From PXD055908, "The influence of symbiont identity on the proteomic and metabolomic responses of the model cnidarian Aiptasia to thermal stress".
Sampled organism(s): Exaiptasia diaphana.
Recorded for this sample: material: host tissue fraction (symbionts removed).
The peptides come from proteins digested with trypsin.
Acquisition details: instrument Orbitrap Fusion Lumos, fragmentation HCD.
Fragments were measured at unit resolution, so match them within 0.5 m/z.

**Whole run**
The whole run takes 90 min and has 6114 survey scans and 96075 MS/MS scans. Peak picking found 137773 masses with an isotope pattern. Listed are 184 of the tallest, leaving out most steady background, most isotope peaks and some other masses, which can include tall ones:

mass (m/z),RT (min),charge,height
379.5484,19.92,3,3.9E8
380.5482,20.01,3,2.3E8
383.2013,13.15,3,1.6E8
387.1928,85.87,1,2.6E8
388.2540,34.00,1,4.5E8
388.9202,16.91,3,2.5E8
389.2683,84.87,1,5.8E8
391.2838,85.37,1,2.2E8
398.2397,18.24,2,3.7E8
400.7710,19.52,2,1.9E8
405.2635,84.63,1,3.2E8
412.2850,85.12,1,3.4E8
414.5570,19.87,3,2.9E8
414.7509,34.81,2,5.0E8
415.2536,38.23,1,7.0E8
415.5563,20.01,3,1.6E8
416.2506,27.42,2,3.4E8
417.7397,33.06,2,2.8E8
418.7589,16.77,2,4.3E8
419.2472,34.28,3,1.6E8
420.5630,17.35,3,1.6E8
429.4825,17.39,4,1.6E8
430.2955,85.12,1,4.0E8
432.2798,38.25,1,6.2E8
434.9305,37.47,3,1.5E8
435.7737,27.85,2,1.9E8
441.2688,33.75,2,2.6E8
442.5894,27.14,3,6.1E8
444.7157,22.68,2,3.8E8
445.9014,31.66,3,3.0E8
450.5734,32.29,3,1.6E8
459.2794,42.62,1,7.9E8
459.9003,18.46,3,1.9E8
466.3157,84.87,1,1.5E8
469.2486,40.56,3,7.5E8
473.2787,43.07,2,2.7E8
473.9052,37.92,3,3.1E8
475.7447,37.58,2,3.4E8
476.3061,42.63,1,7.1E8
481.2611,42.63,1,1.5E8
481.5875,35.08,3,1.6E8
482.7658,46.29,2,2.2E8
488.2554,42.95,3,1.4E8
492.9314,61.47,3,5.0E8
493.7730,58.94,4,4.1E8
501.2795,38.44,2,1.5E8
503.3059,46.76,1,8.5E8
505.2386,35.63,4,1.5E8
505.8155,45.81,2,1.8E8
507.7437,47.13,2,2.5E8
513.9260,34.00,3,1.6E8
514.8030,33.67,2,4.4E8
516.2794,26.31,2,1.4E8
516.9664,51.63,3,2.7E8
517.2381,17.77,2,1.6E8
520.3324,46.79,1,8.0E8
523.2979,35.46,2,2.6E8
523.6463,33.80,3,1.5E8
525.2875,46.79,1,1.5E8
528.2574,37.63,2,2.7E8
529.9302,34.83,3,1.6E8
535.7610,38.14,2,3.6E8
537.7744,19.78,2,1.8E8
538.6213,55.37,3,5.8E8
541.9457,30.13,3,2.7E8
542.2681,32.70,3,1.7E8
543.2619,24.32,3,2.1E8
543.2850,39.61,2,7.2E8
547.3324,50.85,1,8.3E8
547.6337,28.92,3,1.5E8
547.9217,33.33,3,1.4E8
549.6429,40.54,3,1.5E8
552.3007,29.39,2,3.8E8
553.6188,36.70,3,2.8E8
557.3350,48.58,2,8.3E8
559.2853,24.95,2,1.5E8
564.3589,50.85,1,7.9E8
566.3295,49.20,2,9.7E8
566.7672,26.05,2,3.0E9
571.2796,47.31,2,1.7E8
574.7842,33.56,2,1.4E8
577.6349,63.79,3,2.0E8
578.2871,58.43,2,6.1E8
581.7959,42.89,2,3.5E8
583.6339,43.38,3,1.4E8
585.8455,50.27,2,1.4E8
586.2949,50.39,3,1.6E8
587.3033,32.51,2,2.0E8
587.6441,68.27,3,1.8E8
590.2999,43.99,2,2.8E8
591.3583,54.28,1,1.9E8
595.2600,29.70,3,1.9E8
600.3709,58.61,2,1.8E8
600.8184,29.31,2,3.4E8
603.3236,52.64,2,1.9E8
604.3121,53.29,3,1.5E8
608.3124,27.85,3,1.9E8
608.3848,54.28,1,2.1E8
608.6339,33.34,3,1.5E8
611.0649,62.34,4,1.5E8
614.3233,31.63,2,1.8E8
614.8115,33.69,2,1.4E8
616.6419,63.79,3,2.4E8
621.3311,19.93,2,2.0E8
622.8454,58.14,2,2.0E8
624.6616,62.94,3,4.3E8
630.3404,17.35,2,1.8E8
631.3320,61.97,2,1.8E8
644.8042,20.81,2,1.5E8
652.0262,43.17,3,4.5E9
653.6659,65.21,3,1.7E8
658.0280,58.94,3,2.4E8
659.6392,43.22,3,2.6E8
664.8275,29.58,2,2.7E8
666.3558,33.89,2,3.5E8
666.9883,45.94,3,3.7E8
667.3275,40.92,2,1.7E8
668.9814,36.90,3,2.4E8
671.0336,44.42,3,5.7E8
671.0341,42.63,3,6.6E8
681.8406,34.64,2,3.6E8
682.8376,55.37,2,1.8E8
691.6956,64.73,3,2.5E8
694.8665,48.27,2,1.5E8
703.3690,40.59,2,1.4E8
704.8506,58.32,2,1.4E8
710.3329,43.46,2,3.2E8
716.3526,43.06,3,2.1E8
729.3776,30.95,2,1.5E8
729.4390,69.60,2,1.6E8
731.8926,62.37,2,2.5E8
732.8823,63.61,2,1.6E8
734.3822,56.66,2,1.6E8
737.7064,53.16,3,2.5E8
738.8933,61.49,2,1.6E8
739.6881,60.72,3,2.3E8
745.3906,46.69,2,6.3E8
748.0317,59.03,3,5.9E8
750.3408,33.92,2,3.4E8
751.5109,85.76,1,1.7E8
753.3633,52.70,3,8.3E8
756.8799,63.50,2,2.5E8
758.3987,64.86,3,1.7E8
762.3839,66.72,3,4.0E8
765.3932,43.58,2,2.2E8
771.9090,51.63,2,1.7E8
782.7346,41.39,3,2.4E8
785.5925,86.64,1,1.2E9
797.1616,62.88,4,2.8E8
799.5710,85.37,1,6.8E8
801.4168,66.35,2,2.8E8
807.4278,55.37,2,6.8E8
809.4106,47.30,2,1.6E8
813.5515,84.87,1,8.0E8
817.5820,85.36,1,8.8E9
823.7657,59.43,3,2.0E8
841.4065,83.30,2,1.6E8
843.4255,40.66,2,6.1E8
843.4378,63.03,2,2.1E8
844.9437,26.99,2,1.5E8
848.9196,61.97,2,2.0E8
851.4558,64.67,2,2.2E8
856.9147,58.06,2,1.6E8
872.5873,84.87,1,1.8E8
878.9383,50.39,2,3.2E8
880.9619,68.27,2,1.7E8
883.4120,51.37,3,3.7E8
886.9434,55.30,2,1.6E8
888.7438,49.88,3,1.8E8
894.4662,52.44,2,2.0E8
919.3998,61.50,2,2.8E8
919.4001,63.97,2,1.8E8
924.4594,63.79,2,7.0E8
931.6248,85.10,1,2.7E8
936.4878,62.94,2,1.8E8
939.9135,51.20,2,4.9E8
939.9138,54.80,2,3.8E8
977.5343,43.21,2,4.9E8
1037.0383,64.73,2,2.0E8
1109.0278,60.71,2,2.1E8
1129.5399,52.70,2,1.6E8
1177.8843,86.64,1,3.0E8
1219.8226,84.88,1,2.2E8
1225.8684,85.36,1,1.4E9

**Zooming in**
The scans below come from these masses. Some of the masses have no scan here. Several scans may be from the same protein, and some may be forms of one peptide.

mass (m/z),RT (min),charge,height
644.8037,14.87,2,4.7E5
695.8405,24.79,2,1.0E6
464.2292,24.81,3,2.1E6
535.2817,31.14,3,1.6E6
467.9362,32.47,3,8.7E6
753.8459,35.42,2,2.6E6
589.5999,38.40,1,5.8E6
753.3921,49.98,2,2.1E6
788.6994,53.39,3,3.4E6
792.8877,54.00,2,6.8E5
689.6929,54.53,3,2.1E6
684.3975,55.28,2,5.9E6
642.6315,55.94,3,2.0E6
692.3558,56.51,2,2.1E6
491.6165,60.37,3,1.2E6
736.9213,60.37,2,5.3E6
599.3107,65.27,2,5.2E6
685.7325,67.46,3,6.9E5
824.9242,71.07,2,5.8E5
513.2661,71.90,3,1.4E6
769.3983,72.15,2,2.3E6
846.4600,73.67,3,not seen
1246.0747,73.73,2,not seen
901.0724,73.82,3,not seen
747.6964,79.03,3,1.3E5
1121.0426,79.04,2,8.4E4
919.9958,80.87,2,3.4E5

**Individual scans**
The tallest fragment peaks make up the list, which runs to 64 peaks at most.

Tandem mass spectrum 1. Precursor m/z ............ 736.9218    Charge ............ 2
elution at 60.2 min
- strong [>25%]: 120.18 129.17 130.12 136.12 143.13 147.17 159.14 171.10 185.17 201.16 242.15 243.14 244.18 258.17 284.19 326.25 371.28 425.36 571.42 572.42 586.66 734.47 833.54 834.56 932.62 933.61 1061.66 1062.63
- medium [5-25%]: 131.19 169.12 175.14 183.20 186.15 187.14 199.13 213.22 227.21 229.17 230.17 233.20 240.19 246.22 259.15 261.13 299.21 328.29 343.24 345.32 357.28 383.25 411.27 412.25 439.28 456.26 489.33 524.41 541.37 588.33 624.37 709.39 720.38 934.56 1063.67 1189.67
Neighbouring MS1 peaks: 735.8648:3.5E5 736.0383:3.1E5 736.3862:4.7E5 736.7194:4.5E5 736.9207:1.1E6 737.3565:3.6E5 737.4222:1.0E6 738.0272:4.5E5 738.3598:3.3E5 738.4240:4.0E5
What each peak is: 147.17 y1+ +K | 246.22 y2+ +V | 345.32 y3+ +V | 571.42 y5+ +PE | 734.47 y6+ +Y | 833.54 y7+ +V | 932.62 y8+ +V | 1061.66 y9+ +E | 1189.67 y10+ +Q | 171.10 b2+ +GI | 284.19 b3+ +L | 541.37 b5+ +QE | 129.17 y1-H2O+ | 229.17 y2-NH3+ | 328.29 y3-NH3+ | 524.41 b5-NH3+ | 143.13 a2+ | 136.12 immonium Y | 572.42 y5+ isotope | 834.56 y7+ isotope | 933.61 y8+ isotope | 1062.63 y9+ isotope
Match: GILQEVVYPEVVK, 0.99

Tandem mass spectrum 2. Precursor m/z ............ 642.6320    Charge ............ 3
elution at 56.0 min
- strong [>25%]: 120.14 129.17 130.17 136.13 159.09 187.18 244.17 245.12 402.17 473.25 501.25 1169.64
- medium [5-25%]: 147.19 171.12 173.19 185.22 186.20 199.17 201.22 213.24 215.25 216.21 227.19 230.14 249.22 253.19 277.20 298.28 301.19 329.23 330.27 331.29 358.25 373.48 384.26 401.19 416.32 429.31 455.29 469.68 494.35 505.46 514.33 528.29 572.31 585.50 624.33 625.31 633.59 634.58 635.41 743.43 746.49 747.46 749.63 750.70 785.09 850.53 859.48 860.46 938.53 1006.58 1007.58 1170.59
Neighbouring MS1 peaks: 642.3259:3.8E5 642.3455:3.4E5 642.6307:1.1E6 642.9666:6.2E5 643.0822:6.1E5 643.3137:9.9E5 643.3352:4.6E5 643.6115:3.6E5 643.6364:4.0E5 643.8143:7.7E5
What each peak is: 147.19 y1+ +K | 244.17 y2+ +P | 331.29 y3+ +S | 494.35 y4+ +Y | 746.49 y6+ +HD | 859.48 y7+ +I | 1006.58 y8+ +F | 1169.64 y9+ +Y | 585.50 y9++ | 749.63 y12++ +NDV | 785.09 y13++ +A | 358.25 b4+ | 429.31 b5+ +A | 129.17 y1-H2O+ | 227.19 y2-NH3+ | 120.14 immonium F | 136.13 immonium Y | 159.09 immonium W | 747.46 y6+ isotope | 1007.58 y8+ isotope | 1170.59 y9+ isotope
Match: GGGWANDVYFIHDYSPK, 0.99

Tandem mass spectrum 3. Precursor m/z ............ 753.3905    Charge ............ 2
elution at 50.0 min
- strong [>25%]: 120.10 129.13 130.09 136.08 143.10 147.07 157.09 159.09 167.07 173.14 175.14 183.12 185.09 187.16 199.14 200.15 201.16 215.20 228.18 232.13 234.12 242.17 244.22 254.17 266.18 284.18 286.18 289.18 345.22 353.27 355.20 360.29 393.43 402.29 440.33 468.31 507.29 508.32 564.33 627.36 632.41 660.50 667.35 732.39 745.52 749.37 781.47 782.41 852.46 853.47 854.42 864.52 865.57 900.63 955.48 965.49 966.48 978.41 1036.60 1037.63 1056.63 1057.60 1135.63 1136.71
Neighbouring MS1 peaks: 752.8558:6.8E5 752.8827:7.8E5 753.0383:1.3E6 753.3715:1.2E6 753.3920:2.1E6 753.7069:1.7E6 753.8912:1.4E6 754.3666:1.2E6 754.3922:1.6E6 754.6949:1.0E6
What each peak is: 147.07 y1+ +K | 289.18 y3+ +AA | 360.29 y4+ +A | 507.29 y5+ +F | 667.35 y6+ +C[Carbamidomethyl] | 781.47 y7+ +N | 852.46 y8+ +A | 965.49 y9+ +L | 1036.60 y10+ +A | 1135.63 y11+ +V | 660.50 y13++ +PS | 187.16 b2+ +VS | 284.18 b3+ +P | 129.13 y1-H2O+ | 266.18 b3-H2O+ | 353.27 b4-H2O+ | 159.09 a2+ | 120.10 immonium F | 782.41 y7+ isotope | 853.47 y8+ isotope | 966.48 y9+ isotope | 1037.63 y10+ isotope
Match: VSPSVALANC[Carbamidomethyl]FAAAK, 0.99

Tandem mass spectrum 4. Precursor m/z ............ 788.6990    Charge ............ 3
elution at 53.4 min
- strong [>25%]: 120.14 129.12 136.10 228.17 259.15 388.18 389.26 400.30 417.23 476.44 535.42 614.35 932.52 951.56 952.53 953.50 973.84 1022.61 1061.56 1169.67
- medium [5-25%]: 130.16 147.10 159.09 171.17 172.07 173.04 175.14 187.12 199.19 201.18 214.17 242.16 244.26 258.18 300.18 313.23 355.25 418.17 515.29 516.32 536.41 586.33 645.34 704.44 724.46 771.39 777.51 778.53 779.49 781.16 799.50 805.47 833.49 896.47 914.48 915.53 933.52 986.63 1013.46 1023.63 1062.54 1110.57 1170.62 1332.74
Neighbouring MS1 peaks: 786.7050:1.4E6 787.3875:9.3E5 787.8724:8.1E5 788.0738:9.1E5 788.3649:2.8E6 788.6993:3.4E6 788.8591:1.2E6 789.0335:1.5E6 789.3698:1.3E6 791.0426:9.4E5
What each peak is: 147.10 y1+ +K | 535.42 y4+ +PYK | 951.56 y8+ | 476.44 y8++ | 1022.61 y9+ +A | 1169.67 y10+ +F | 1332.74 y11+ +Y | 973.84 y17++ | 515.29 b6+ | 932.52 b10+ | 129.12 y1-H2O+ | 313.23 b4-H2O+ | 1013.46 b11-H2O+ | 258.18 b6++ or y2-NH3+ | 120.14 immonium F | 136.10 immonium Y | 536.41 y4+ isotope | 952.53 y8+ isotope | 1023.63 y9+ isotope | 1170.62 y10+ isotope
Match: DGTGSPTSNDVYFAPGFDPYKK picked at isotope +1, 0.90

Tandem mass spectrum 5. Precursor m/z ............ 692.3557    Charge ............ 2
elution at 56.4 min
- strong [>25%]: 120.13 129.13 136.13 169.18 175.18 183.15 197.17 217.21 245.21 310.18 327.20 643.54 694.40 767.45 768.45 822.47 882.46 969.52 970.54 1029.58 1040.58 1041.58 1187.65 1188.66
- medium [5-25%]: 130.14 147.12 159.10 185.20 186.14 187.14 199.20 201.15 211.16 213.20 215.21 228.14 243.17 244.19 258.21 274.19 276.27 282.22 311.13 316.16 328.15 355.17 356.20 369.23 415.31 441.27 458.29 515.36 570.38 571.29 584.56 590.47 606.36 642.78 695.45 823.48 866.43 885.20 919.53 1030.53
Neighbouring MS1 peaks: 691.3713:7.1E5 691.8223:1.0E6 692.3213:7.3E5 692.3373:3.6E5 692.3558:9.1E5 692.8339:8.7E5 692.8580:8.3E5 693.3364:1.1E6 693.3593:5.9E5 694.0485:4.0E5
What each peak is: 175.18 y1+ +R | 694.40 y5+ | 822.47 y6+ +Q | 969.52 y7+ +F | 1040.58 y8+ +A | 1187.65 y9+ +F | 197.17 b2+ +VP | 415.31 b4+ +FA | 169.18 a2+ | 316.16 a3+ | 120.13 immonium F | 136.13 immonium Y | 695.45 y5+ isotope | 823.48 y6+ isotope | 970.54 y7+ isotope | 1041.58 y8+ isotope | 1188.66 y9+ isotope
Match: VPFAFQYQLDR, 0.99

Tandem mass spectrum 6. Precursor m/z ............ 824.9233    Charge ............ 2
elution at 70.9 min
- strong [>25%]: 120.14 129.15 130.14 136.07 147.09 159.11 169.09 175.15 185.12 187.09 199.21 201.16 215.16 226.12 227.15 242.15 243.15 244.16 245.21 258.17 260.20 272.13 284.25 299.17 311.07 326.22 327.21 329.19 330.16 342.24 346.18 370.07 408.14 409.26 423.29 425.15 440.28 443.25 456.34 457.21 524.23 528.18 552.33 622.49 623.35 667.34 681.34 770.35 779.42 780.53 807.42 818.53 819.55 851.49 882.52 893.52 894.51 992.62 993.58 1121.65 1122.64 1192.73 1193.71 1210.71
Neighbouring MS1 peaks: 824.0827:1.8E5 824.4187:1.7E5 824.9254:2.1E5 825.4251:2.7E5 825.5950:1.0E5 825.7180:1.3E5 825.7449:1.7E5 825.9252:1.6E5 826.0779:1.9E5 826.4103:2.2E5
What each peak is: 147.09 y1+ +K | 260.20 y2+ +I | 423.29 y3+ +Y | 552.33 y4+ +E | 667.34 y5+ +D | 780.53 y6+ +L | 893.52 y7+ +L | 992.62 y8+ +V | 1121.65 y9+ +E | 1192.73 y10+ +A | 215.16 b2+ +DV | 329.19 b3+ +N | 528.18 b5+ +QA | 129.15 y1-H2O+ | 851.49 b8-H2O+ | 187.09 a2+ | 136.07 immonium Y | 894.51 y7+ isotope | 993.58 y8+ isotope | 1122.64 y9+ isotope | 1193.71 y10+ isotope
Match: DVNQAEVLLDEYIK, 0.99

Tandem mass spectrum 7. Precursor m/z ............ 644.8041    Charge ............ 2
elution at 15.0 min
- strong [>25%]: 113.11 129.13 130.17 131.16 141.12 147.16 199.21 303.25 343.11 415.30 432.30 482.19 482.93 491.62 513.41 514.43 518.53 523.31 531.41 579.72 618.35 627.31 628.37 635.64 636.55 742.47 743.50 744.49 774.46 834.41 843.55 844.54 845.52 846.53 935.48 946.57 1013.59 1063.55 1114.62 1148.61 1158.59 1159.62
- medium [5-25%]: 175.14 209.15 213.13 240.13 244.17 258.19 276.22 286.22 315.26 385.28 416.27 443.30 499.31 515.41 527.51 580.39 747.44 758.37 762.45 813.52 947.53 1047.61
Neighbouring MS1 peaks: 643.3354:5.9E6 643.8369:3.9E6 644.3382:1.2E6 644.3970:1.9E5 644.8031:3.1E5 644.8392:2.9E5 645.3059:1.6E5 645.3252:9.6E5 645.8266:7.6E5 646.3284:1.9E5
What each peak is: 147.16 y1+ +K | 774.46 y7+ | 845.52 y8+ +A | 523.31 y10++ +AE | 315.26 b3+ +[Carbamidomethyl]-DAA | 129.13 y1-H2O+ | 244.17 b2+ or y2+ | 635.64 p-H2O++ | 846.53 y8+ isotope
Match: [Carbamidomethyl]-DAAEAESNISPK, 0.25; else D[Carbamidomethyl]AAEAESNISPK, 0.05
The doubt is over which residue is modified.

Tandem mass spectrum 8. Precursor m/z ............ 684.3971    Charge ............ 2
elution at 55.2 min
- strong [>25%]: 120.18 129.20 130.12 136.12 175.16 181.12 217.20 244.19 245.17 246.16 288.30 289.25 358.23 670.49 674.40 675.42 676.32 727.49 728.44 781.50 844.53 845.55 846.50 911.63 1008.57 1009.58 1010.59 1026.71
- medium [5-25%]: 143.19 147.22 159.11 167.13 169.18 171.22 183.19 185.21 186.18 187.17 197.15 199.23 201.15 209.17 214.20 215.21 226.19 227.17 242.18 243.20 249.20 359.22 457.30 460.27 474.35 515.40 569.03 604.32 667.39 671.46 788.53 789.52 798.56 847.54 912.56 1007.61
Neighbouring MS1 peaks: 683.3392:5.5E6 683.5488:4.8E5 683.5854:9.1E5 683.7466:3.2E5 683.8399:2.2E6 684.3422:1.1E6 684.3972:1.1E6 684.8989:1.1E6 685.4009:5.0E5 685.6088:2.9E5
What each peak is: 147.22 y1+ +K | 460.27 y4+ +SLL | 670.49 y6+ +PL | 798.56 y7+ +Q | 911.63 y8+ +I | 1026.71 y9+ +D | 214.20 b2+ +VN | 457.30 b4+ +QD | 129.20 y1-H2O+ | 242.18 y2-H2O+ | 243.20 y2-NH3+ | 197.15 b2-NH3+ | 186.18 a2+ | 675.42 p-H2O++ | 671.46 y6+ isotope
Match: VNQDIQPLSLLK, 0.99

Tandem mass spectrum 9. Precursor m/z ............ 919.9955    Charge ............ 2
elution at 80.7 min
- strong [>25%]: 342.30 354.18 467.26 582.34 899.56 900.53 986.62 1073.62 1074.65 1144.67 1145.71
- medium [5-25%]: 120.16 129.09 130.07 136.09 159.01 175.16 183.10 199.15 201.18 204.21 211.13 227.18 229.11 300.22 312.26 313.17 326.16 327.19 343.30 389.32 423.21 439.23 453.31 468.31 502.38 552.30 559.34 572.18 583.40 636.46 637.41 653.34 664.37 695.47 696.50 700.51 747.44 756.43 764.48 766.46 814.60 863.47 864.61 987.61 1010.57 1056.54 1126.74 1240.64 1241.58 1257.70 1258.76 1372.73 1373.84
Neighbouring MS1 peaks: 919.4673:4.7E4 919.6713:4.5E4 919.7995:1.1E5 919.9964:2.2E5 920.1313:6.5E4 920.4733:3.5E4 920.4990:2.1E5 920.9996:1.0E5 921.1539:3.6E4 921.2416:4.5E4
What each peak is: 175.16 y1+ +R | 389.32 y3+ +TI | 502.38 y4+ +L | 899.56 y8+ | 986.62 y9+ +S | 1073.62 y10+ +S | 1144.67 y11+ +A | 1257.70 y12+ +L | 1372.73 y13+ +D | 354.18 b3+ +[Gln->pyro-Glu]-QEL | 467.26 b4+ +L | 582.34 b5+ +D | 695.47 b6+ +L | 766.46 b7+ +A | 326.16 a3+ | 439.23 a4+ | 468.31 b4+ isotope | 696.50 b6+ isotope | 900.53 y8+ isotope | 987.61 y9+ isotope | 1074.65 y10+ isotope | 1145.71 y11+ isotope | 1258.76 y12+ isotope | 1373.84 y13+ isotope
Match: [Gln->pyro-Glu]-QELLDLASSPSNVLTIR, 0.99

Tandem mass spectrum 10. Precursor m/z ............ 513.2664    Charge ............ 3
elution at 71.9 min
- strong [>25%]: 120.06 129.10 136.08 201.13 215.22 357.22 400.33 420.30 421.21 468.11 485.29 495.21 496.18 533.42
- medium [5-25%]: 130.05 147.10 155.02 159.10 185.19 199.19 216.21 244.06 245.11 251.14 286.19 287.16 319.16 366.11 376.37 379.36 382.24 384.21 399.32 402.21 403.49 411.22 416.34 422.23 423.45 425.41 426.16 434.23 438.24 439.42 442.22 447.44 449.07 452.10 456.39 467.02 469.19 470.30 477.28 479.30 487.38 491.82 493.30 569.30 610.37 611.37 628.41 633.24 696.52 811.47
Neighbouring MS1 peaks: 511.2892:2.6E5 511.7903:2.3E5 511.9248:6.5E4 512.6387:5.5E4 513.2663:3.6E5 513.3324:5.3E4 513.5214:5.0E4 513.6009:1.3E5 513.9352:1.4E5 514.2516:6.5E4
What each peak is: 319.16 y3+ +SGR | 420.30 y4+ +T | 533.42 y5+ +I | 696.52 y6+ +Y | 811.47 y7+ +D | 159.10 b2+ +GT | 628.41 b6+ | 215.22 y2-NH3+ | 611.37 b6-NH3+ | 610.37 b6-H2O+ or b11++ | 136.08 immonium Y | 421.21 y4+ isotope
Match: GTLNELVDYITSGR, 0.99

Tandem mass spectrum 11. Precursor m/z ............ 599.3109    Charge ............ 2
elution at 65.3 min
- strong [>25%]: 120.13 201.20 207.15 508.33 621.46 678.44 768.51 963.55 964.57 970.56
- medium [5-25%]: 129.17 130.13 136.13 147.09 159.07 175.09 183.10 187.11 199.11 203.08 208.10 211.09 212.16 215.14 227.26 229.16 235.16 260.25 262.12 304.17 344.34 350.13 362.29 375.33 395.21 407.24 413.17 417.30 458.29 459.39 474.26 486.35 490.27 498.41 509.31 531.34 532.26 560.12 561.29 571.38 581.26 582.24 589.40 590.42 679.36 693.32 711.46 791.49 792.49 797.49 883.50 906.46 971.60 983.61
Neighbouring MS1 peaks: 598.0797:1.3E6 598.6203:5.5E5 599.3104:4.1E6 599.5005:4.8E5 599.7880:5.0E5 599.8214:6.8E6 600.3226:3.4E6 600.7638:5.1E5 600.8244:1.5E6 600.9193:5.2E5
What each peak is: 147.09 y1+ +K | 262.12 y2+ +D | 375.33 y3+ +I | 474.26 y4+ +V | 531.34 y5+ +G | 678.44 y6+ +F | 791.49 y7+ +I | 906.46 y8+ +D | 963.55 y9+ +G | 235.16 b2+ +SF | 407.24 b4+ +GD | 129.17 y1-H2O+ | 207.15 a2+ | 120.13 immonium F | 679.36 y6+ isotope | 792.49 y7+ isotope | 964.57 y9+ isotope
Match: SFGDIFGVIDK, 0.99

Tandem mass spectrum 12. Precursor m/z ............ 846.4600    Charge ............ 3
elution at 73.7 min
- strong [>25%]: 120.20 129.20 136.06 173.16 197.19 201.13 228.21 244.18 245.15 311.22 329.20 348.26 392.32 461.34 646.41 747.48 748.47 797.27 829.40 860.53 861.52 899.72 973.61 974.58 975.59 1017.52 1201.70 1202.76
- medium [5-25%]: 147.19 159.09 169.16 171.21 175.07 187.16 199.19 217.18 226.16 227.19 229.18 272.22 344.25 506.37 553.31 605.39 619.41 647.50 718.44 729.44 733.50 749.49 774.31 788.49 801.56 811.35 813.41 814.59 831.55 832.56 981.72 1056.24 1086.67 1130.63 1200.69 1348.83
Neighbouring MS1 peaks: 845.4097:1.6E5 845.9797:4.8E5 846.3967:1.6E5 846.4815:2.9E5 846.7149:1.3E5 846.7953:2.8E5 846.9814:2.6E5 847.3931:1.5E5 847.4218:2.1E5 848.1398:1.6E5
What each peak is: 147.19 y1+ +K | 244.18 y2+ +P | 801.56 y7+ | 1017.52 y9+ +TD | 1130.63 y10+ +L | 1201.70 y11+ +A | 981.72 y18++ | 201.13 b2+ +TV | 272.22 b3+ +A | 329.20 b4+ +G | 129.20 y1-H2O+ | 226.16 y2-H2O+ | 227.19 y2-NH3+ | 311.22 b4-H2O+ | 173.16 a2+ | 120.20 immonium F | 136.06 immonium Y | 1202.76 y11+ isotope
Match: TVAGVFYGVQSLLALTDDKNTVPK picked at isotope +1, 0.90

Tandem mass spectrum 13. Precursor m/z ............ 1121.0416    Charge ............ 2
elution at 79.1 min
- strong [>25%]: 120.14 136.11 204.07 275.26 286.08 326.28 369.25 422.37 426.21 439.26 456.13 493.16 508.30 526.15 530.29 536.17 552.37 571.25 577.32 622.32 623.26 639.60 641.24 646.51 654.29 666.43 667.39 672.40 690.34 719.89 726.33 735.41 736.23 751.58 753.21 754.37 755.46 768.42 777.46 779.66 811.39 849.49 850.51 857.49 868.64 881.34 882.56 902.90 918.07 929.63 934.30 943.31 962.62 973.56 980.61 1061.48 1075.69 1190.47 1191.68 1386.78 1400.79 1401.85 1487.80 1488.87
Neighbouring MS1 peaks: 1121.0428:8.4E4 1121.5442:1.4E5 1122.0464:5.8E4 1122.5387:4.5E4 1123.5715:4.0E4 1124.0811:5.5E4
What each peak is: 204.07 y2+ +GK | 275.26 y3+ +A | 422.37 y4+ +F | 622.32 y6+ +EA | 735.41 y7+ +I | 849.49 y8+ +N | 962.62 y9+ +I | 1075.69 y10+ +L | 1400.79 y13+ +PLD | 1487.80 y14+ +S | 526.15 b5+ | 641.24 b6+ +D | 754.37 b7+ +I | 623.26 b6-H2O+ | 736.23 b7-H2O+ | 726.33 a7+ | 120.14 immonium F | 755.46 b7+ isotope | 1488.87 y14+ isotope
Match: SSM[Oxidation]GM[Oxidation]DISPLDLINIEAFAGK, 0.99

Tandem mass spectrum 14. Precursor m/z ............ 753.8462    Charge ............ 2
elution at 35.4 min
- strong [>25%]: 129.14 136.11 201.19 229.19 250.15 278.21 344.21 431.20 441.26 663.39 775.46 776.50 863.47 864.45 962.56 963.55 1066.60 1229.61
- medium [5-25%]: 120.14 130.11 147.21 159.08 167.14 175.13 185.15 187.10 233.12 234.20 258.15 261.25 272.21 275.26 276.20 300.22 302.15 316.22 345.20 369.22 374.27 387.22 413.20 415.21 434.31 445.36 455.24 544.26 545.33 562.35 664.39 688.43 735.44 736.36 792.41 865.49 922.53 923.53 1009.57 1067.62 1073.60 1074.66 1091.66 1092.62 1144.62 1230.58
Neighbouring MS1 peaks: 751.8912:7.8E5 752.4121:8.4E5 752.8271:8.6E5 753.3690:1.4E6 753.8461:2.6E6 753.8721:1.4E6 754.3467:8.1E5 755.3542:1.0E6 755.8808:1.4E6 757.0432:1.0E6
What each peak is: 147.21 y1+ +K | 275.26 y2+ +Q | 374.27 y3+ +V | 445.36 y4+ +A | 688.43 y7+ +GAD | 775.46 y8+ +S | 922.53 y9+ +F | 1009.57 y10+ +S | 1066.60 y11+ +G | 1229.61 y12+ +Y | 278.21 b2+ +NY | 441.26 b3+ +Y | 129.14 y1-H2O+ | 250.15 a2+ | 413.20 a3+ | 120.14 immonium F | 136.11 immonium Y | 923.53 y9+ isotope | 1067.62 y11+ isotope | 1230.58 y12+ isotope
Match: NYYGSFSGADAVQK, 0.99

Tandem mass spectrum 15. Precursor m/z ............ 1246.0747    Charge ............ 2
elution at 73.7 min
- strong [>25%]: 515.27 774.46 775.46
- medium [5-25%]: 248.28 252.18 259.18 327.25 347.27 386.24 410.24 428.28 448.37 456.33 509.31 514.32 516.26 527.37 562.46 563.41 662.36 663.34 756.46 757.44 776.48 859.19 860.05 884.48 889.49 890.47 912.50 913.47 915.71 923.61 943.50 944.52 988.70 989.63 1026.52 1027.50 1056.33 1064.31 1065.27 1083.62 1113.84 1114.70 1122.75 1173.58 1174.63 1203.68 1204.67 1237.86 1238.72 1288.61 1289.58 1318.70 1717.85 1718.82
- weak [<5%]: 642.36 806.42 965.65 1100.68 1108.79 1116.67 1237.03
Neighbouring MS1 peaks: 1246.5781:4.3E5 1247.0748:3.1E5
What each peak is: none
Match: no reliable match

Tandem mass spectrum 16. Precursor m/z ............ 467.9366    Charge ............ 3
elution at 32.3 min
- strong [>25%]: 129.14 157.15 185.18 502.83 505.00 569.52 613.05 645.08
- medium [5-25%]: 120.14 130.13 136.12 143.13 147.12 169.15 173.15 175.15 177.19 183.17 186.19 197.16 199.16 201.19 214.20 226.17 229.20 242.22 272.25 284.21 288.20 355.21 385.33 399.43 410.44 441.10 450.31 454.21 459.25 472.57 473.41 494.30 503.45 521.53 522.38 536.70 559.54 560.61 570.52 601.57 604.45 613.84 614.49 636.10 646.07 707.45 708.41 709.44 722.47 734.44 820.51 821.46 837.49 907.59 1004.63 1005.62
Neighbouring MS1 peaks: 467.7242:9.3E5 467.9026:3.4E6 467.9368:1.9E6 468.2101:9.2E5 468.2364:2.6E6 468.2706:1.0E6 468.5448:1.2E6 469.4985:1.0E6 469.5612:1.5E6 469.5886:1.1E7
What each peak is: 175.15 y1+ +R | 272.25 y2+ +P | 385.33 y3+ +I | 522.38 y4+ +H | 707.45 y6+ +GQ | 820.51 y7+ +L | 907.59 y8+ +S | 454.21 y8++ | 1004.63 y9+ +P | 502.83 y9++ | 185.18 b2+ +AI | 284.21 b3+ +V | 614.49 b12++ | 734.44 b8-H2O+ | 157.15 a2+ or y1-H2O+ | 821.46 y7+ isotope | 1005.62 y9+ isotope
Match: AIVNPSLGQHIPR, 0.99

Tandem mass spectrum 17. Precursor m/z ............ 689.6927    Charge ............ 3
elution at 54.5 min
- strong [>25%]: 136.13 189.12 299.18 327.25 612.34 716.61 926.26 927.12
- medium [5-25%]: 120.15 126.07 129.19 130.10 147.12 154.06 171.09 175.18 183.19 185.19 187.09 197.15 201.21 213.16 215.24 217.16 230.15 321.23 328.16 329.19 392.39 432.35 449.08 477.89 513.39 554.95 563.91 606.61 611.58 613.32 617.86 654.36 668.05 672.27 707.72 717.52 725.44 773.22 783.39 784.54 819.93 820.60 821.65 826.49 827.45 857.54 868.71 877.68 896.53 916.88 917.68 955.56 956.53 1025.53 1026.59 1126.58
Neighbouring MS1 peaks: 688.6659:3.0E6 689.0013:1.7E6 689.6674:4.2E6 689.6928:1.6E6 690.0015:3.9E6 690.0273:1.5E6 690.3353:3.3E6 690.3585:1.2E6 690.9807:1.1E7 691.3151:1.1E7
What each peak is: 175.18 y1+ +R | 857.54 y7+ | 668.05 y12++ | 716.61 y13++ +P | 773.22 y14++ +L | 327.25 b2+ +YY | 612.34 y5-NH3+ | 725.44 y6-H2O+ | 955.56 y8-NH3+ | 299.18 a2+ | 120.15 immonium F | 136.13 immonium Y | 613.32 y5-NH3+ isotope | 956.53 y8-NH3+ isotope
Match: YYVPLPGASFDNNKLNVR, 0.90

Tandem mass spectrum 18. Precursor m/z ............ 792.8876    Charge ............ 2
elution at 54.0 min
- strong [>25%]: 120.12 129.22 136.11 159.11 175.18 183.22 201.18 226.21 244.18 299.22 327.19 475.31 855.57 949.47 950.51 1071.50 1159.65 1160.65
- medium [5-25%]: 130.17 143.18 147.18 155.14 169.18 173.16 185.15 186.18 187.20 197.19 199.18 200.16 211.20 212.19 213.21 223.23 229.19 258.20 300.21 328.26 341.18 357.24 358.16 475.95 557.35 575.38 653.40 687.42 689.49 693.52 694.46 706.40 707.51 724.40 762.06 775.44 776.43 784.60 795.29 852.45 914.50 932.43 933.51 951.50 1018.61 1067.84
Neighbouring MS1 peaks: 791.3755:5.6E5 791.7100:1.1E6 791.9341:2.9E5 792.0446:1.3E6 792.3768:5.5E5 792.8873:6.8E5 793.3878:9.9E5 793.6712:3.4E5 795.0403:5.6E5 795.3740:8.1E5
What each peak is: 147.18 y1+ +K | 724.40 y6+ | 795.29 y7+ +A | 852.45 y8+ +G | 949.47 y9+ +P | 475.31 y9++ | 1159.65 y11+ +PL | 327.19 b2+ +YY | 129.22 y1-H2O+ | 244.18 y2-NH3+ | 357.24 y3-H2O+ | 358.16 y3-NH3+ | 706.40 y6-H2O+ | 932.43 y9-NH3+ | 299.22 a2+ | 120.12 immonium F | 933.51 y9-NH3+ isotope | 950.51 y9+ isotope | 1160.65 y11+ isotope
Match: YYVPLPGASFDNNK, 0.99

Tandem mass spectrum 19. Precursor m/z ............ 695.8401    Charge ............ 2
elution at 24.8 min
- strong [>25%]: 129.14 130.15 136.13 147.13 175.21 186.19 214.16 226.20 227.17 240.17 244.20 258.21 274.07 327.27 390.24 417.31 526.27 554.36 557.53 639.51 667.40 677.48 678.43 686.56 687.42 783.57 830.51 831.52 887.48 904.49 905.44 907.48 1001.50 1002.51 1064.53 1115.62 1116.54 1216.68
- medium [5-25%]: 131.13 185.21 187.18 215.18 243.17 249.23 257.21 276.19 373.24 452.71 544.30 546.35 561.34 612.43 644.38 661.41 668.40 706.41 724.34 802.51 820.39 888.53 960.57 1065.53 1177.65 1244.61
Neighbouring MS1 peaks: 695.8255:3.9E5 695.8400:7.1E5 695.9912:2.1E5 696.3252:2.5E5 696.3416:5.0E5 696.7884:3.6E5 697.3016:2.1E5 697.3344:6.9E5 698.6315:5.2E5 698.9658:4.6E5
What each peak is: 147.13 y1+ +K | 276.19 y2+ +E | 561.34 y5+ +GNN | 724.34 y6+ +Y | 244.20 b2+ +SR | 554.36 b4+ +YF | 667.40 b5+ +L | 830.51 b6+ +Y | 887.48 b7+ +G | 1001.50 b8+ +N | 1115.62 b9+ +N | 1244.61 b10+ +E | 129.14 y1-H2O+ | 373.24 y3-NH3+ | 544.30 y5-NH3+ | 706.41 y6-H2O+ | 820.39 y7-NH3+ | 226.20 b2-H2O+ | 227.17 b2-NH3+ | 526.27 a4+ | 802.51 a6+ | 390.24 y3+ or b3-NH3+ | 686.56 p-H2O++ | 136.13 immonium Y | 668.40 b5+ isotope | 831.52 b6+ isotope | 888.53 b7+ isotope | 1002.51 b8+ isotope | 1116.54 b9+ isotope
Match: SRYFLYGNNEK, 0.99

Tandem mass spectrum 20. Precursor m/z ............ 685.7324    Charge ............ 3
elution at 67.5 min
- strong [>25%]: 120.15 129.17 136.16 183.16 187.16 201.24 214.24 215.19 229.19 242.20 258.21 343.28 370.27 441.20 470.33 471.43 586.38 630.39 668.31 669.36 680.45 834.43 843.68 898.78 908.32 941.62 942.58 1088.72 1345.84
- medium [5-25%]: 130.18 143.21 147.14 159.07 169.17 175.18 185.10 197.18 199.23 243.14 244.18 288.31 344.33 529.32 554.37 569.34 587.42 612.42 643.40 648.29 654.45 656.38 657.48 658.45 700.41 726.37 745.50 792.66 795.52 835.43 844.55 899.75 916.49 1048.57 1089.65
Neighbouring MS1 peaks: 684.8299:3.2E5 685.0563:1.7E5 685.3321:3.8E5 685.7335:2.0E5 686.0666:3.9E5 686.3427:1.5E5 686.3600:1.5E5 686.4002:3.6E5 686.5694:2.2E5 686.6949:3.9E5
What each peak is: none
Match: unknown

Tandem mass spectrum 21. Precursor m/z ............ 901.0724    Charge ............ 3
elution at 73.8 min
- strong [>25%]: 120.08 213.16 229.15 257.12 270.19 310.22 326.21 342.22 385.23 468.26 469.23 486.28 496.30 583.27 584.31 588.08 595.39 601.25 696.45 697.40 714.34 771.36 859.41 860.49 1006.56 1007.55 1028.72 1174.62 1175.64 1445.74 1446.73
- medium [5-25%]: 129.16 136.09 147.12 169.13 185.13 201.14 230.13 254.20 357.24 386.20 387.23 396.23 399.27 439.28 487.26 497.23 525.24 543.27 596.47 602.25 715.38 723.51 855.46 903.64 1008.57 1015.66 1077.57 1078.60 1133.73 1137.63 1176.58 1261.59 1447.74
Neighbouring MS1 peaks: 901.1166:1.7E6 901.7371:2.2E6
What each peak is: 147.12 y1+ +K | 310.22 y2+ +Y | 439.28 y3+ +E | 496.30 y4+ +G | 595.39 y5+ +V | 696.45 y6+ +T | 859.41 y7+ +Y | 1006.56 y8+ +F | 1077.57 y9+ +A | 1174.62 y10+ +P | 588.08 y10++ | 1261.59 y11+ +S | 1445.74 y13+ +PS | 723.51 y13++ | 257.12 b2+ +C[Pyro-carbamidomethyl]L | 385.23 b3+ +Q | 486.28 b4+ +T | 601.25 b5+ +D | 714.34 b6+ +L | 771.36 b7+ +G | 468.26 b4-H2O+ | 583.27 b5-H2O+ | 229.15 a2+ | 357.24 a3+ | 129.16 y1-H2O+ or b2++ | 120.08 immonium F | 136.09 immonium Y | 386.20 b3+ isotope | 584.31 b5-H2O+ isotope | 602.25 b5+ isotope | 697.40 y6+ isotope | 860.49 y7+ isotope | 1007.55 y8+ isotope | 1175.64 y10+ isotope | 1446.73 y13+ isotope
Match: C[Pyro-carbamidomethyl]LQTDLGSGPDEPSSPAFYTVGEYK, 0.70

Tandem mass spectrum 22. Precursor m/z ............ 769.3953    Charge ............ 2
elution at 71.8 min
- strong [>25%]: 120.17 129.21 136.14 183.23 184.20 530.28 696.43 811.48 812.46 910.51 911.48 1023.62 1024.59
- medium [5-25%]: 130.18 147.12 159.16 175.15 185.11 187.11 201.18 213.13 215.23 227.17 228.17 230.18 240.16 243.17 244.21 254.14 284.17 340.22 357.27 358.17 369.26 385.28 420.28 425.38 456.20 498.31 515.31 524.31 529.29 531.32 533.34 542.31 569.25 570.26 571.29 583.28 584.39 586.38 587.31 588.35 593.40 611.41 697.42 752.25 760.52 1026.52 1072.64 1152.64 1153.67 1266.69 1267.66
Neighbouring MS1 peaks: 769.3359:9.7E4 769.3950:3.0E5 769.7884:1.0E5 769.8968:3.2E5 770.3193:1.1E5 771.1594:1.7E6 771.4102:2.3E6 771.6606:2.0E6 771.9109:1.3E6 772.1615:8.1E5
The same neutral mass as scan 10, in a different charge state and at about the same time. Recurring here: scan 10's b2+, y4+, y5+, y6+ and y7+.
What each peak is: 175.15 y1+ +R | 420.28 y4+ +TSG | 533.34 y5+ +I | 696.43 y6+ +Y | 811.48 y7+ +D | 910.51 y8+ +V | 1023.62 y9+ +L | 1152.64 y10+ +E | 1266.69 y11+ +N | 159.16 b2+ +GT | 515.31 b5+ +LNE | 254.14 b3-H2O+ | 369.26 b4-NH3+ | 498.31 b5-NH3+ | 611.41 b6-NH3+ | 244.21 a3+ | 760.52 p-H2O++ | 136.14 immonium Y | 697.42 y6+ isotope | 812.46 y7+ isotope | 911.48 y8+ isotope | 1024.59 y9+ isotope | 1153.67 y10+ isotope | 1267.66 y11+ isotope
Match: GTLNELVDYITSGR, 0.99

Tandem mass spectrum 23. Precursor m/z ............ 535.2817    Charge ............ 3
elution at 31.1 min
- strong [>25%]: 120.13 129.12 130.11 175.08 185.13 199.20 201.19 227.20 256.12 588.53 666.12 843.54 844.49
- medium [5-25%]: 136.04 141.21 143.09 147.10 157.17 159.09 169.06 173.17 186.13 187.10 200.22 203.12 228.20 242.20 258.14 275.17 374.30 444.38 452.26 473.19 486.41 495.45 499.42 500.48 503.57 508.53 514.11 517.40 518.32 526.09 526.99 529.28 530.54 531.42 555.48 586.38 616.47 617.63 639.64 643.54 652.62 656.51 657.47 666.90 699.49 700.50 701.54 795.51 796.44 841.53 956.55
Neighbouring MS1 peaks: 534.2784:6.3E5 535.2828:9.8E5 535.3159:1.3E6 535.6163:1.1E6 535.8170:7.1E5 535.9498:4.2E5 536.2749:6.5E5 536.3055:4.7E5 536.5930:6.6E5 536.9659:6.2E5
What each peak is: 147.10 y1+ +K | 275.17 y2+ +K | 617.63 y10++ | 666.12 y11++ +P | 701.54 y12++ +A | 203.12 b2+ +DS | 699.49 b7+ | 956.55 b9+ +QE | 129.12 y1-H2O+ | 258.14 y2-NH3+ | 185.13 b2-H2O+ | 256.12 b3-H2O+ | 175.08 a2+ | 517.40 y8++ or y4-H2O+ | 120.13 immonium F
Match: DSAPAEQQELFIKK, 0.99

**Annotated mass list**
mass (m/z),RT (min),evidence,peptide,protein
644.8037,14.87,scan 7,[Carbamidomethyl]-DAAEAESNISPK (only a guess),"C2H2-type domain-containing protein (A0A913Y0L7), if the peptide is right"
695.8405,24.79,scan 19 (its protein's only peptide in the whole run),SRYFLYGNNEK,Decarboxylase (A0A913YSF1) (rests on one peptide)
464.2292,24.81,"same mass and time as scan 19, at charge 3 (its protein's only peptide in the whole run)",SRYFLYGNNEK,Decarboxylase (A0A913YSF1) (rests on one peptide)
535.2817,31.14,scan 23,DSAPAEQQELFIKK,Serine/threonine protein phosphatase 2A regulatory subunit (A0A913XS60)
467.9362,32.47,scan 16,AIVNPSLGQHIPR,Uncharacterized protein (A0A913XCB8)
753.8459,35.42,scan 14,NYYGSFSGADAVQK,WSC domain-containing protein (A0A913WX31)
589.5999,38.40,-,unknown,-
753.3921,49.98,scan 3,VSPSVALANC[Carbamidomethyl]FAAAK,WSC domain-containing protein (A0A913WX31)
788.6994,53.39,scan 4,DGTGSPTSNDVYFAPGFDPYKK picked at isotope +1,WSC domain-containing protein (A0A913WX31)
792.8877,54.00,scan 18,YYVPLPGASFDNNK,beta-N-acetylhexosaminidase (A0A913XA06)
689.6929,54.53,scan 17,YYVPLPGASFDNNKLNVR,beta-N-acetylhexosaminidase (A0A913XA06)
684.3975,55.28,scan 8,VNQDIQPLSLLK,Serine/threonine protein phosphatase 2A regulatory subunit (A0A913XS60)
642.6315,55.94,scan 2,GGGWANDVYFIHDYSPK,WSC domain-containing protein (A0A913WX31)
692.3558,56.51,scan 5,VPFAFQYQLDR,C2H2-type domain-containing protein (A0A913Y0L7)
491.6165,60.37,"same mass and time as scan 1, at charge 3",GILQEVVYPEVVK,Serine/threonine protein phosphatase 2A regulatory subunit (A0A913XS60)
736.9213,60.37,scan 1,GILQEVVYPEVVK,Serine/threonine protein phosphatase 2A regulatory subunit (A0A913XS60)
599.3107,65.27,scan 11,SFGDIFGVIDK,Uncharacterized protein (A0A913XCB8)
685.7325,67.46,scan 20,unknown,-
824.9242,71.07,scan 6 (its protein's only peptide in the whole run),DVNQAEVLLDEYIK,Uncharacterized protein (A0A913Y9F9) (rests on one peptide)
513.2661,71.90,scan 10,GTLNELVDYITSGR,Serine/threonine protein phosphatase 2A regulatory subunit (A0A913XS60)
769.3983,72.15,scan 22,GTLNELVDYITSGR,Serine/threonine protein phosphatase 2A regulatory subunit (A0A913XS60)
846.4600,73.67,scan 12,TVAGVFYGVQSLLALTDDKNTVPK picked at isotope +1,beta-N-acetylhexosaminidase (A0A913XA06)
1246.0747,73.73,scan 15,unknown,-
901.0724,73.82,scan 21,C[Pyro-carbamidomethyl]LQTDLGSGPDEPSSPAFYTVGEYK (uncertain),"beta-N-acetylhexosaminidase (A0A913XA06), if the peptide is right"
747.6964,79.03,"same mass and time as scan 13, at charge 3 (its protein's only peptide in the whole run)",SSM[Oxidation]GM[Oxidation]DISPLDLINIEAFAGK,Nucleolar protein 56 (A0A913Y311) (rests on one peptide)
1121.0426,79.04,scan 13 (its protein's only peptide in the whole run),SSM[Oxidation]GM[Oxidation]DISPLDLINIEAFAGK,Nucleolar protein 56 (A0A913Y311) (rests on one peptide)
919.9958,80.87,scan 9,[Gln->pyro-Glu]-QELLDLASSPSNVLTIR,Uncharacterized protein (A0A913XCB8)

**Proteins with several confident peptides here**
- Scans 1, 8, 10, 22 and 23: 4 peptides of Serine/threonine protein phosphatase 2A regulatory subunit (A0A913XS60). These scans cover residues 55-80 and 105-131 of its 515 residues.
- Scans 2, 3, 4 and 14: 4 peptides of WSC domain-containing protein (A0A913WX31). These scans cover residues 129-142, 187-203, 362-383 and 494-508 of its 1196 residues.
- Scans 9, 11 and 16: 3 peptides of Uncharacterized protein (A0A913XCB8). These scans cover residues 493-520 and 608-620 of its 955 residues.
- Scans 12, 17 and 18: 3 peptides of beta-N-acetylhexosaminidase (A0A913XA06). These scans cover residues 301-324 and 791-808 of its 844 residues. Scan 21 may belong here too.